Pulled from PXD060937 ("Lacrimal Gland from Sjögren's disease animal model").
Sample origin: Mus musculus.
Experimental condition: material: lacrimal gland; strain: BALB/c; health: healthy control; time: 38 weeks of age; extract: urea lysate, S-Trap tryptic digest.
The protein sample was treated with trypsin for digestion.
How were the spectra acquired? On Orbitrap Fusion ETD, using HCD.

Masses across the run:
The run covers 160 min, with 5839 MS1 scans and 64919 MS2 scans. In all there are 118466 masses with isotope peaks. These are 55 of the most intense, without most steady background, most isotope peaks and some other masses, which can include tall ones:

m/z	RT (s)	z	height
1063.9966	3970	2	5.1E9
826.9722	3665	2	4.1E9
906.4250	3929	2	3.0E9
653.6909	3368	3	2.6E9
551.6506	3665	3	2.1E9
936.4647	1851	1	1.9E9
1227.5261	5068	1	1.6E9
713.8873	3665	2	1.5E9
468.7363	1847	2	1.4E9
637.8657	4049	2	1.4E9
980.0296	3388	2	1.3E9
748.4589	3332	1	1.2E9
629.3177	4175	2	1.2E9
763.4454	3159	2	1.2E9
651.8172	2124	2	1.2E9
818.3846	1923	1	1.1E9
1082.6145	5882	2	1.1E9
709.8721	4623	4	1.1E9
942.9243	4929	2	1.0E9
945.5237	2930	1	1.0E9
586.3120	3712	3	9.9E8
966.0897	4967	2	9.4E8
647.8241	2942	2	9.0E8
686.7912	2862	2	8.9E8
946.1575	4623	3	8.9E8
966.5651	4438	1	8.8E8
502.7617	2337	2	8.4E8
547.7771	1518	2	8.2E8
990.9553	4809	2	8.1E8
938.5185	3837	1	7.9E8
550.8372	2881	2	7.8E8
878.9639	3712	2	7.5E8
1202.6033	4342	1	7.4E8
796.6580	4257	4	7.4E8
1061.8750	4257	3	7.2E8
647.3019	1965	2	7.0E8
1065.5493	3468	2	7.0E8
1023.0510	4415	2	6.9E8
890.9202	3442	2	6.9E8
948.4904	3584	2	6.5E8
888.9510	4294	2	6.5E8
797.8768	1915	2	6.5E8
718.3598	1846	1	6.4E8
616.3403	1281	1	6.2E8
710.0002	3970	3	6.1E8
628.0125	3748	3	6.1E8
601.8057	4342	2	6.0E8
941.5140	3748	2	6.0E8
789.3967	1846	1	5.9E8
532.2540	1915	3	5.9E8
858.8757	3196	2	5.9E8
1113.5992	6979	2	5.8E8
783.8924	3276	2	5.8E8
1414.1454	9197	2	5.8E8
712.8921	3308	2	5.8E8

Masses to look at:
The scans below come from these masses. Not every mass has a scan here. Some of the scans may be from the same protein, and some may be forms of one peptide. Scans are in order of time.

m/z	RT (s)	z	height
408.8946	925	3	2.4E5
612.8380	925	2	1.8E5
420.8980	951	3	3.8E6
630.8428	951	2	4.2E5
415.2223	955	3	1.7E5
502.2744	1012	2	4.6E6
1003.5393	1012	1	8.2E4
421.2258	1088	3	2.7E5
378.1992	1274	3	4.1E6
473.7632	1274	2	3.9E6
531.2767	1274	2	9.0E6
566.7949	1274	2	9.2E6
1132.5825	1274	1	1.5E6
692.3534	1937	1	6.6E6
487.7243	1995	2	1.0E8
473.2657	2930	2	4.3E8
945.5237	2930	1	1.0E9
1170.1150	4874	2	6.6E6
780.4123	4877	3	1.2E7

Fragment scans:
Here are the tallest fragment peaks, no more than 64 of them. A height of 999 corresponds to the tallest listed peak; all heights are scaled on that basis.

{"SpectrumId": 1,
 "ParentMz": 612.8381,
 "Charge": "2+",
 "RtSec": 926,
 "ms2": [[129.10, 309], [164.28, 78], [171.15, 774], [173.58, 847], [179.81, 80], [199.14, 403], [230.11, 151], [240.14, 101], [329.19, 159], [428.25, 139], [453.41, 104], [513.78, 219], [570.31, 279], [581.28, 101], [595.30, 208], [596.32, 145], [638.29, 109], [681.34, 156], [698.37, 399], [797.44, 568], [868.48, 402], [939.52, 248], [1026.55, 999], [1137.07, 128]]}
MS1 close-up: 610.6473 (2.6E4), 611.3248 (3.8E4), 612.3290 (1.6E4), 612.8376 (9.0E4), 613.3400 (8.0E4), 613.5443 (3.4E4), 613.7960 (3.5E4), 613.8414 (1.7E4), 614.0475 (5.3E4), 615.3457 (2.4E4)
Hits:
1) VVSAAVQAQHSK [0.90]
What each peak is:
129.10 y1-18
171.15 a2
199.14 b2
230.11 int SAA
329.19 int VSAA
428.25 b5
513.78 y10^2+
570.31 y5
681.34 y6-17
698.37 y6
797.44 y7
868.48 y8
939.52 y9
1026.55 y10

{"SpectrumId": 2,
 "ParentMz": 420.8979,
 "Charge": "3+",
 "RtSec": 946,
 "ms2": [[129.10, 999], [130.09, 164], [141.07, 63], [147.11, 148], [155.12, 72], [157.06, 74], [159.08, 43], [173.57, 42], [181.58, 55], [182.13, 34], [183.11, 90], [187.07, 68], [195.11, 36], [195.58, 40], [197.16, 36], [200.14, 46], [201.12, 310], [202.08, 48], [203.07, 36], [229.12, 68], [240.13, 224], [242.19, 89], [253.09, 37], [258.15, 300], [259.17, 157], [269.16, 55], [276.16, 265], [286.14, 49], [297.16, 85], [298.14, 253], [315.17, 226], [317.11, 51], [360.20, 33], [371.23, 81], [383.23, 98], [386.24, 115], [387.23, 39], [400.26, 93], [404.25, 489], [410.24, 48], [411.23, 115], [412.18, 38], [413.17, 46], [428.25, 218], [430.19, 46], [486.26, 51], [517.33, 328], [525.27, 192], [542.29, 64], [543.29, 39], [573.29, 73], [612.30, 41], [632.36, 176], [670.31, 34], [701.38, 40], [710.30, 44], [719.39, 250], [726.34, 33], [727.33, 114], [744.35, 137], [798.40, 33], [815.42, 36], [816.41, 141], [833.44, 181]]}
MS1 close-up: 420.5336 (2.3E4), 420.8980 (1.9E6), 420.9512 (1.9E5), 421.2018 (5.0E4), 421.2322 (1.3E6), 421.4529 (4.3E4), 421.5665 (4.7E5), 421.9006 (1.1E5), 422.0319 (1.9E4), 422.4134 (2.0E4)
Hits:
1) KADLNSDIKEK [0.99]
What each peak is:
129.10 y1-18
130.09 y1-17
147.11 y1
159.08 int AD-28
182.13 b2-18
183.11 b2-17
187.07 int AD
200.14 b2
201.12 int DL-28
202.08 int NS
203.07 int SD
229.12 int DL
242.19 int IK
258.15 y2-18
259.17 y4^2+
276.16 y2
297.16 b3-18
298.14 b3-17
315.17 b3
317.11 int NSD
360.20 y6^2+
371.23 int IKE
386.24 y3-18
400.26 a4
404.25 y3
410.24 b4-18
411.23 b4-17
428.25 b4
430.19 int DLNS
486.26 int DIKE
517.33 y4
525.27 b5-17
542.29 b5
612.30 b6-17
632.36 y5
701.38 y6-18
719.39 y6
726.34 b7-18
727.33 b7-17
744.35 b7
815.42 y7-18
816.41 y7-17
833.44 y7

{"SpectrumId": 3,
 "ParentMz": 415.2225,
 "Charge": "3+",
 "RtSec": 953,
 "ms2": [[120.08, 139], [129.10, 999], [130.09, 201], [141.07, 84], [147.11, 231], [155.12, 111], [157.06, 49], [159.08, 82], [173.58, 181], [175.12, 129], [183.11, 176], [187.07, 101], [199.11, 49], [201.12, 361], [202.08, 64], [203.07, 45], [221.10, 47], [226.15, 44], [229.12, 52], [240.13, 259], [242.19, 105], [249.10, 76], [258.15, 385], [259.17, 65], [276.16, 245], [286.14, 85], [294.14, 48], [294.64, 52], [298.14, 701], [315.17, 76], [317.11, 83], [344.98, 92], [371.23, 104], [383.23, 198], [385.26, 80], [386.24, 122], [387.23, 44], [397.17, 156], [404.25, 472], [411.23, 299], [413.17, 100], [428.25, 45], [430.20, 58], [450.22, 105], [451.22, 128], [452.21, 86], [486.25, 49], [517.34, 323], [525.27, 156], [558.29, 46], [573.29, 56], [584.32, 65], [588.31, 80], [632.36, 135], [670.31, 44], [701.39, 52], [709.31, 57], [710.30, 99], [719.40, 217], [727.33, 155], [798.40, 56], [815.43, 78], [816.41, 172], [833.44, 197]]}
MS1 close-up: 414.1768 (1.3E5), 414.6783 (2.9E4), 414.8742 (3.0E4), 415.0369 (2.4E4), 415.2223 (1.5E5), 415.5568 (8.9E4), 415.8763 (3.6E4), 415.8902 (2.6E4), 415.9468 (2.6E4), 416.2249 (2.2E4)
Against scan 2, this peptide measures about 17.03 Da lighter. Recurring here: that scan's b4, y1, y2, y3, y4, y4^2+, y5 and y6. Shifted by that mass: scan 2's b5 to 525.27, b7 to 727.33, y7 to 816.41.
Hits:
1) KADLN[Ammonia-loss]SDIKEK [0.70]
What each peak is:
129.10 y1-18
130.09 y1-17
147.11 y1
159.08 int AD-28
183.11 b2-17
187.07 int AD
201.12 int DL-28
203.07 int SD
229.12 int DL
242.19 int IK
258.15 y2-18
259.17 y4^2+
276.16 y2
298.14 b3-17
315.17 b3
371.23 int IKE
386.24 y3-18
387.23 y3-17
397.17 int ADLN[Ammonia-loss]
404.25 y3
411.23 b4-17
413.17 int DLN[Ammonia-loss]S
428.25 b4
486.25 int DIKE
517.34 y4
525.27 b5
558.29 y10^2+
632.36 y5
701.39 y6-18
709.31 b7-18
710.30 b7-17
719.40 y6
727.33 b7
798.40 y7-18
816.41 y7

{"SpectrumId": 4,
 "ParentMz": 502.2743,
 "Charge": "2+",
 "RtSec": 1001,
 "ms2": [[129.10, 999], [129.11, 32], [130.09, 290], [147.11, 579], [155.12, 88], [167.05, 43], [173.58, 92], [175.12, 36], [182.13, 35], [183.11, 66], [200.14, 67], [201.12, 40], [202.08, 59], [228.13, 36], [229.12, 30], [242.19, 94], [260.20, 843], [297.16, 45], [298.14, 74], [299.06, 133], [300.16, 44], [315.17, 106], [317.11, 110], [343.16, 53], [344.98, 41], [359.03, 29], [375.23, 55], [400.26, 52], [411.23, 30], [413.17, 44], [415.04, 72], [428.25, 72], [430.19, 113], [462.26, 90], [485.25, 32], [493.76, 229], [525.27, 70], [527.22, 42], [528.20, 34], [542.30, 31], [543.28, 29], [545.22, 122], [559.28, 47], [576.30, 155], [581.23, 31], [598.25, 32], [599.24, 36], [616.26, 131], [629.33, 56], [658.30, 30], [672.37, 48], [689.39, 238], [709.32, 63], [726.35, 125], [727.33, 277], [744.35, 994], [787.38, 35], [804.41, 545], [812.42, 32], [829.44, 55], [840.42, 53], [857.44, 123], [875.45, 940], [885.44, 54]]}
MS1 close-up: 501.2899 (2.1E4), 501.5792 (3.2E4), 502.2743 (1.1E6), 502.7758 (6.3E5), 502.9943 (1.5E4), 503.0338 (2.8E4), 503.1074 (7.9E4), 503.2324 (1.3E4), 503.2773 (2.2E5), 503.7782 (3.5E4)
Relative to scan 2, the neutral mass is about 257.14 Da lighter. The peaks in common include that scan's b2, b3, b4, b5, b7 and y1. Shifted by that mass: scan 2's y4 to 260.20 (y2 here), y5 to 375.23 (y3 here), y6 to 462.26 (y4 here), y7 to 576.30 (y5 here).
Hits:
1) KADLNSDIK [0.99]
What each peak is:
129.10 y1-18
130.09 y1-17
147.11 y1
182.13 b2-18
183.11 b2-17
200.14 b2
201.12 int DL-28
202.08 int NS
228.13 int LN
229.12 int DL
242.19 y2-18
260.20 y2
297.16 b3-18
298.14 b3-17
300.16 int ADL
315.17 b3
317.11 int NSD
343.16 int DLN
375.23 y3
400.26 a4
411.23 b4-17
428.25 b4
430.19 int DLNS
462.26 y4
493.76 precursor-17^2+
525.27 b5-17
542.30 b5
559.28 y5-17
576.30 y5
629.33 b6
689.39 y6
726.35 b7-18
727.33 b7-17
744.35 b7
787.38 y7-17
804.41 y7
829.44 a8
840.42 b8-17
857.44 b8
875.45 y8

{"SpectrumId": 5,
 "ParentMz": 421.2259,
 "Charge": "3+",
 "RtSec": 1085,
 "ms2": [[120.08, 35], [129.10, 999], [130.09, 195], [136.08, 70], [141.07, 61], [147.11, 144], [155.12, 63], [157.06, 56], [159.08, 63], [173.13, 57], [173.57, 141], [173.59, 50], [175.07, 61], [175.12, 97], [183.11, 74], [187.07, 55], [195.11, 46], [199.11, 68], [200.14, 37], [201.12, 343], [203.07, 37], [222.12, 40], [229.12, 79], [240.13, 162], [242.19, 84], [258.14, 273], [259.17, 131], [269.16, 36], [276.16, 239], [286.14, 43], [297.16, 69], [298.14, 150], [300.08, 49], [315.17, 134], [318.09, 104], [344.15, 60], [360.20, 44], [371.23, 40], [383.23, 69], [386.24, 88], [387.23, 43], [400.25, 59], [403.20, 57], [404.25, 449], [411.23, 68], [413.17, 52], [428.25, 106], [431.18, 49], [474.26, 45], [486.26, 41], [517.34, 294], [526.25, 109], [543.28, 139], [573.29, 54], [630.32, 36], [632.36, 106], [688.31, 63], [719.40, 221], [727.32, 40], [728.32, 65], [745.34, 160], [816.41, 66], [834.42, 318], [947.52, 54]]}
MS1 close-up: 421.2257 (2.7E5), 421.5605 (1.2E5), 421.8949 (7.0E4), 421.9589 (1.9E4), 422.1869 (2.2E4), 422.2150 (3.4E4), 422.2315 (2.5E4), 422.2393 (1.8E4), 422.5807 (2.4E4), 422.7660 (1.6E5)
Against scan 2, the neutral mass is about 0.98 Da heavier. The peaks in common include that scan's y1, y2, y3, y4, y4^2+, y5, y6 and y6^2+. Moved by the same mass: scan 2's b5 to 543.28, b7 to 745.34, y7 to 834.42.
Hits:
1) KADLN[Deamidated]SDIKEK [0.99]
What each peak is:
129.10 y1-18
130.09 y1-17
147.11 y1
159.08 int AD-28
175.07 int N[Deamidated]S-28
183.11 b2-17
187.07 int AD
200.14 b2
201.12 int DL-28
203.07 int N[Deamidated]S
229.12 int DL
242.19 int IK
258.14 y2-18
259.17 y4^2+
276.16 y2
297.16 b3-18
298.14 b3-17
300.08 int N[Deamidated]SD-18
315.17 b3
318.09 int N[Deamidated]SD
344.15 int DLN[Deamidated]
360.20 y6^2+
371.23 int IKE
386.24 y3-18
387.23 y3-17
400.25 a4
404.25 y3
411.23 b4-17
428.25 b4
431.18 int DLN[Deamidated]S
474.26 y8^2+
486.26 int DIKE
517.34 y4
526.25 b5-17
543.28 b5
632.36 y5
719.40 y6
727.32 b7-18
728.32 b7-17
745.34 b7
816.41 y7-18
834.42 y7
947.52 y8

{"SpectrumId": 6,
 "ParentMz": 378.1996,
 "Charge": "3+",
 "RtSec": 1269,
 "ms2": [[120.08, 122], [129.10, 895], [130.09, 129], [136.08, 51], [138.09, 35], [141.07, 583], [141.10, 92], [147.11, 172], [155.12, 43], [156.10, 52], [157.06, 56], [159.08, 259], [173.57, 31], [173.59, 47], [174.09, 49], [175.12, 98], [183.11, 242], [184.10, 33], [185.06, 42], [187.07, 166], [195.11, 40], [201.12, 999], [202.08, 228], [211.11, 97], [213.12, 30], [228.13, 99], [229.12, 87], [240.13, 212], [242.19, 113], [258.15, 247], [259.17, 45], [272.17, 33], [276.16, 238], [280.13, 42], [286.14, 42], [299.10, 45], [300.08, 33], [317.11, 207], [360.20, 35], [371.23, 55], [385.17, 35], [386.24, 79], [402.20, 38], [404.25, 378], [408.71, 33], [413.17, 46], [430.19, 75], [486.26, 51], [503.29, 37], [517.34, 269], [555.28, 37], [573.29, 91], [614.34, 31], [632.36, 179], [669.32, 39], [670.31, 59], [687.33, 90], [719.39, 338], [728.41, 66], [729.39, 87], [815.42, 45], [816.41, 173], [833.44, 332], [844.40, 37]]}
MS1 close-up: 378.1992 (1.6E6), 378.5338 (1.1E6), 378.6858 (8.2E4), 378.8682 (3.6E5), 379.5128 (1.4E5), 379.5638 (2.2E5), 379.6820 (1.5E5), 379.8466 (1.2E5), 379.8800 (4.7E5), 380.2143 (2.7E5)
Compared with scan 2, the neutral mass is about 128.09 Da lighter. Recurring here: scan 2's y2, y3, y4, y4^2+, y5, y6, y6^2+ and y7. Shifted by that mass: scan 2's b3 to 187.07 (b2 here).
Hits:
1) ADLNSDIKEK [0.99]
What each peak is:
129.10 y1-18
130.09 y1-17
147.11 y1
159.08 a2
187.07 b2
258.15 y2-18
259.17 y4^2+
276.16 y2
299.10 int NSD-18
317.11 int NSD
360.20 y6^2+
371.23 int IKE
386.24 y3-18
404.25 y3
408.71 y7-17^2+
430.19 int DLNS
486.26 int DIKE
517.34 y4
632.36 y5
719.39 y6
815.42 y7-18
816.41 y7-17
833.44 y7

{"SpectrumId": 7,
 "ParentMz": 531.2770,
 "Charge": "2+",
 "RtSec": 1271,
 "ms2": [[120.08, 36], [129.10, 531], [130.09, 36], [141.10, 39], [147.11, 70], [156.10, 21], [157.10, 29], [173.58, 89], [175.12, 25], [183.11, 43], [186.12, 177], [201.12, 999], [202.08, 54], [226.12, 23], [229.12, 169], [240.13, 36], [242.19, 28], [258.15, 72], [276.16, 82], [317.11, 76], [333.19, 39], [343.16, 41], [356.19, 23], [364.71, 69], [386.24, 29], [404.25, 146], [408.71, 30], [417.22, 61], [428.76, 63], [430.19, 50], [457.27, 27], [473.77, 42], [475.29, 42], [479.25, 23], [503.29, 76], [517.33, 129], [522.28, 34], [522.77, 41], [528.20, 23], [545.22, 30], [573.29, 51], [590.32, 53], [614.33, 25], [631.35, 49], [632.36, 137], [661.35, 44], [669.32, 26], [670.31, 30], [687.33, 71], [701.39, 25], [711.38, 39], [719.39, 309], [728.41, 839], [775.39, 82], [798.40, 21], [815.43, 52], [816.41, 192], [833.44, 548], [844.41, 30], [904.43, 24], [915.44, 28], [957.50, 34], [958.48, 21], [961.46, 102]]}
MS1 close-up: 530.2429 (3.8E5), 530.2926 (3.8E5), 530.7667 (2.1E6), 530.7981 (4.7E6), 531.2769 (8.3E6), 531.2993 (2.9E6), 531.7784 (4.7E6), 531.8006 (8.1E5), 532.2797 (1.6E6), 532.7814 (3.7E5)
Relative to scan 6, this peptide measures about 71.04 Da lighter. The two peak together, so the shorter may have broken off the longer in the ion source. The peaks in common include that scan's y1, y2, y3, y4, y5, y6 and y7.
Hits:
1) DLNSDIKEK [0.99]
What each peak is:
129.10 y1-18
130.09 y1-17
147.11 y1
201.12 a2
202.08 int NS
229.12 b2
242.19 int IK
258.15 y2-18
276.16 y2
317.11 int NSD
343.16 b3
386.24 y3-18
404.25 y3
408.71 y7-17^2+
417.22 y7^2+
430.19 b4
473.77 y8^2+
517.33 y4
545.22 b5
632.36 y5
701.39 y6-18
719.39 y6
815.43 y7-18
816.41 y7-17
833.44 y7
915.44 b8

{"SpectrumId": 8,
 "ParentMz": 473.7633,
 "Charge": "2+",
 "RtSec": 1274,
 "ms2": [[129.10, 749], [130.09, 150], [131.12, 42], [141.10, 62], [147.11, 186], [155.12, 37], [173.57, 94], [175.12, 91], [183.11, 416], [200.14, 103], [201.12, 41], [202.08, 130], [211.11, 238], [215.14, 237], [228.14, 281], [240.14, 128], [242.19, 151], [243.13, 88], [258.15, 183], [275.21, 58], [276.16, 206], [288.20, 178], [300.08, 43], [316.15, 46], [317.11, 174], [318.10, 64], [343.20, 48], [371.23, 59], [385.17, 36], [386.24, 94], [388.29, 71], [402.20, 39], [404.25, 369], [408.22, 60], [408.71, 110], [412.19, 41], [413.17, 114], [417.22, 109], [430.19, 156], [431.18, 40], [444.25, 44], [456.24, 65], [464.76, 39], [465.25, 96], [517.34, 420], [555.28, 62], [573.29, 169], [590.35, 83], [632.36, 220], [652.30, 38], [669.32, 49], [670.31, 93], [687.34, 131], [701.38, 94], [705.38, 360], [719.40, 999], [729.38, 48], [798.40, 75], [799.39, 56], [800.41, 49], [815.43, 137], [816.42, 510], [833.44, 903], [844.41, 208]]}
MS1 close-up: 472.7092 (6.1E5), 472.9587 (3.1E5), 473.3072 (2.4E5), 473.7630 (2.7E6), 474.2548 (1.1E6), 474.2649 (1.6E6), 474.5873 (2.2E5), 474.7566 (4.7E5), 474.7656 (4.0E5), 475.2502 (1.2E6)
Relative to scan 7, the neutral mass is about 115.03 Da lighter. The two peak together, so the shorter may have broken off the longer in the ion source. Shared peaks include scan 7's y1, y2, y3, y4, y5, y6, y7 and y7^2+. Moved by the same mass: that scan's b3 to 228.14 (b2 here), b5 to 430.19 (b4 here), b8 to 800.41 (b7 here).
Hits:
1) LNSDIKEK [0.99]
What each peak is:
129.10 y1-18
130.09 y1-17
147.11 y1
200.14 a2
202.08 int NS
211.11 b2-17
228.14 b2
242.19 int IK
258.15 y2-18
276.16 y2
316.15 int SDI
317.11 int NSD
371.23 int IKE
386.24 y3-18
402.20 a4
404.25 y3
408.22 y7-18^2+
408.71 y7-17^2+
412.19 b4-18
413.17 b4-17
417.22 y7^2+
430.19 b4
444.25 int SDIK
464.76 precursor-18^2+
465.25 precursor-17^2+
517.34 y4
632.36 y5
701.38 y6-18
719.40 y6
800.41 b7
815.43 y7-18
816.42 y7-17
833.44 y7

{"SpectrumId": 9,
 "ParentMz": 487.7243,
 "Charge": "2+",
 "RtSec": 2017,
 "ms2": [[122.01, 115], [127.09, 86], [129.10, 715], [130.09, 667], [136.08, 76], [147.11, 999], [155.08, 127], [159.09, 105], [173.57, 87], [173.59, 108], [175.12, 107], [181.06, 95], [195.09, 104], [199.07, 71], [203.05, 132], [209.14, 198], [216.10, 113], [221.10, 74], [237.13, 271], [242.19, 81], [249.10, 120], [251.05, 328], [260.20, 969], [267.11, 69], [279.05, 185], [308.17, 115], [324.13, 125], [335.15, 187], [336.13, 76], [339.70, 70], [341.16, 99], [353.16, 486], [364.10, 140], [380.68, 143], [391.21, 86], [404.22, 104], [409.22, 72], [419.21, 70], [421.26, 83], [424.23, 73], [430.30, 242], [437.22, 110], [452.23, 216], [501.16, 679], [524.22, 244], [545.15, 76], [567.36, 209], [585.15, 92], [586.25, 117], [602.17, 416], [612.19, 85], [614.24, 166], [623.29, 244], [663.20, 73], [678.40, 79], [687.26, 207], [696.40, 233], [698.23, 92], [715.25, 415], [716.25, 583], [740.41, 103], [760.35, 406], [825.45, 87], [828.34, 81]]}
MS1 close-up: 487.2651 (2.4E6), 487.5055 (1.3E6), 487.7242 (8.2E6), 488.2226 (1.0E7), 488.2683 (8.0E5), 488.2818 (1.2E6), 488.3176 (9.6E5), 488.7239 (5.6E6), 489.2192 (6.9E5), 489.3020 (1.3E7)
Hits:
1) C[Methylthio]EEHGIIK [0.99]
What each peak is:
122.01 a1
129.10 y1-18
130.09 y1-17
147.11 y1
242.19 y2-18
251.05 a2
260.20 y2
279.05 b2
308.17 int HGI
324.13 int EHG
339.70 y6-18^2+
404.22 y7-18^2+
421.26 int HGII
430.30 y4
437.22 int EHGI
545.15 b4
567.36 y5
602.17 b5
678.40 y6-18
687.26 a6
696.40 y6
715.25 b6
825.45 y7
828.34 b7

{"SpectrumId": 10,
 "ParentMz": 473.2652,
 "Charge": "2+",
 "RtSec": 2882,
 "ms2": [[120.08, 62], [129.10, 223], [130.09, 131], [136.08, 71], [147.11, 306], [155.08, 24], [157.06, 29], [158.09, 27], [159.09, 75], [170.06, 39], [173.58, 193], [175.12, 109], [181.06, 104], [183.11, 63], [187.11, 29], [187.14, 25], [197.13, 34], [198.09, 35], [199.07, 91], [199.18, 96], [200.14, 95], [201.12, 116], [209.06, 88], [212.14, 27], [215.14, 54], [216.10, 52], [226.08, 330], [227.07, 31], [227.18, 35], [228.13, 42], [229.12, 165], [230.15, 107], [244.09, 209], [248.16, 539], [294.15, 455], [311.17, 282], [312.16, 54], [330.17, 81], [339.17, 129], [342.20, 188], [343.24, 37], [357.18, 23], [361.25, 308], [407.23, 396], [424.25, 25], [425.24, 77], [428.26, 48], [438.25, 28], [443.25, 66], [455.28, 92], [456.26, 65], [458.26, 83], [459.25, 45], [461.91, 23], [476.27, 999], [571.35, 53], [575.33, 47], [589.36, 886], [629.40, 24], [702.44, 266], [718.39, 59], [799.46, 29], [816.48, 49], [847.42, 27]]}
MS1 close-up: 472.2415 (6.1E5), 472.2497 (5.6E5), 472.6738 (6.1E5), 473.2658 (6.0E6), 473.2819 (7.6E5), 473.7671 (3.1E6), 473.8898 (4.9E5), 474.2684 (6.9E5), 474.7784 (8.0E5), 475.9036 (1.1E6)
Hits:
1) ENIIDLTK [0.99]
What each peak is:
129.10 y1-18
130.09 y1-17
147.11 y1
187.14 int LT-28
197.13 int LT-18
199.18 int II-28
200.14 int NI-28
201.12 int ID-28
215.14 int LT
216.10 a2
226.08 b2-18
227.07 b2-17
227.18 int II
228.13 int NI
229.12 int ID
230.15 y2-18
244.09 b2
248.16 y2
312.16 int DLT-18
330.17 int DLT
339.17 b3-18
342.20 int IID
343.24 y3-18
357.18 b3
361.25 y3
443.25 int IDLT
458.26 y4-18
459.25 y4-17
476.27 y4
571.35 y5-18
589.36 y5
702.44 y6
799.46 y7-17
816.48 y7

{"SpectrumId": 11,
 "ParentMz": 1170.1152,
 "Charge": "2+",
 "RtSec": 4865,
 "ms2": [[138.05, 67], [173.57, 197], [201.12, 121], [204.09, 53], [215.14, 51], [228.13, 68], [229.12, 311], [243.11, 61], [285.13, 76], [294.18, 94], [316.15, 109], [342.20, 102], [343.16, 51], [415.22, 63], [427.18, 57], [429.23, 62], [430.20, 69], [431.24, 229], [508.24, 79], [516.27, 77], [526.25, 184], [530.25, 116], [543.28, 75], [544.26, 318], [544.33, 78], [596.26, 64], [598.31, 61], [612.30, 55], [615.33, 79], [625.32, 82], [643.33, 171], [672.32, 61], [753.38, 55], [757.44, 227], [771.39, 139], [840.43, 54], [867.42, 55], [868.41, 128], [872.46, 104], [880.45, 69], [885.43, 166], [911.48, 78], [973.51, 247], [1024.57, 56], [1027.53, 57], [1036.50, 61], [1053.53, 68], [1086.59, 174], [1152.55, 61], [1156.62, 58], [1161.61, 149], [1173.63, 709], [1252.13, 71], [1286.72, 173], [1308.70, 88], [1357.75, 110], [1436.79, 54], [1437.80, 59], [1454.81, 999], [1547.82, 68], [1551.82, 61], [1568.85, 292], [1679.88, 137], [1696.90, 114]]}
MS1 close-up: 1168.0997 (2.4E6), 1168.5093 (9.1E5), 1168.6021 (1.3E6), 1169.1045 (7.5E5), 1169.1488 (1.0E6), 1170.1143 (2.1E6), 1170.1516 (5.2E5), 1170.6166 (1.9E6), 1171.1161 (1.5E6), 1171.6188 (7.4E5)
Hits:
1) VELSDVQNPAISITDNVLHFK [0.99]
What each peak is:
201.12 a2
215.14 int IT
228.13 int VQ
229.12 b2
243.11 int QN
285.13 int HF
294.18 y2
316.15 int LSD
342.20 b3
343.16 int DVQ
415.22 int LSDV
429.23 b4
430.20 int SDVQ
431.24 y3
516.27 a5
526.25 b5-18
544.26 b5
544.33 y4
615.33 a6
625.32 b6-18
643.33 b6
753.38 b7-18
757.44 y6
771.39 b7
867.42 b8-18
868.41 b8-17
872.46 y7
885.43 b8
973.51 y8
1036.50 b10-17
1053.53 b10
1086.59 y9
1161.61 precursor-17^2+
1173.63 y10
1286.72 y11
1357.75 y12
1436.79 y13-18
1437.80 y13-18 13C
1454.81 y13
1551.82 y14-17
1568.85 y14
1679.88 y15-17
1696.90 y15

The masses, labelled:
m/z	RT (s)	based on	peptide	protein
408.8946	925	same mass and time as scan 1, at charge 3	VVSAAVQAQHSK	Rab3gap2
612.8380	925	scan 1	VVSAAVQAQHSK	Rab3gap2
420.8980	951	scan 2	KADLNSDIKEK	Mup4
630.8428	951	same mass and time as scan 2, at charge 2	KADLNSDIKEK	Mup4
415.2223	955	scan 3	KADLN[Ammonia-loss]SDIKEK (uncertain)	Mup4, if the peptide is right
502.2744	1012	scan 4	KADLNSDIK	Mup4
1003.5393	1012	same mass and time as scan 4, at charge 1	KADLNSDIK	Mup4
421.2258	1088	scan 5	KADLN[Deamidated]SDIKEK	Mup4
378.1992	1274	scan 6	ADLNSDIKEK	Mup4
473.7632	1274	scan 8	LNSDIKEK	Mup4
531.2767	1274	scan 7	DLNSDIKEK	Mup4
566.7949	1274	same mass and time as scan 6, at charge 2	ADLNSDIKEK	Mup4
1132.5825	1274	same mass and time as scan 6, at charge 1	ADLNSDIKEK	Mup4
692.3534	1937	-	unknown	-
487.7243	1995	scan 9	C[Methylthio]EEHGIIK	Mup4
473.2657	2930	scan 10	ENIIDLTK	Mup4
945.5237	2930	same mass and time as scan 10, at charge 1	ENIIDLTK	Mup4
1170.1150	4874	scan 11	VELSDVQNPAISITDNVLHFK	Hacd3
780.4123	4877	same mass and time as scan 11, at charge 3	VELSDVQNPAISITDNVLHFK	Hacd3

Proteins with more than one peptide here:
- Scans 2, 4, 5, 6, 7, 8, 9 and 10: 7 peptides of Major urinary protein 4 (Mup4, P11590). These scans cover residues 139-149 and 154-169 of its 178 residues. Scan 3 may belong here too.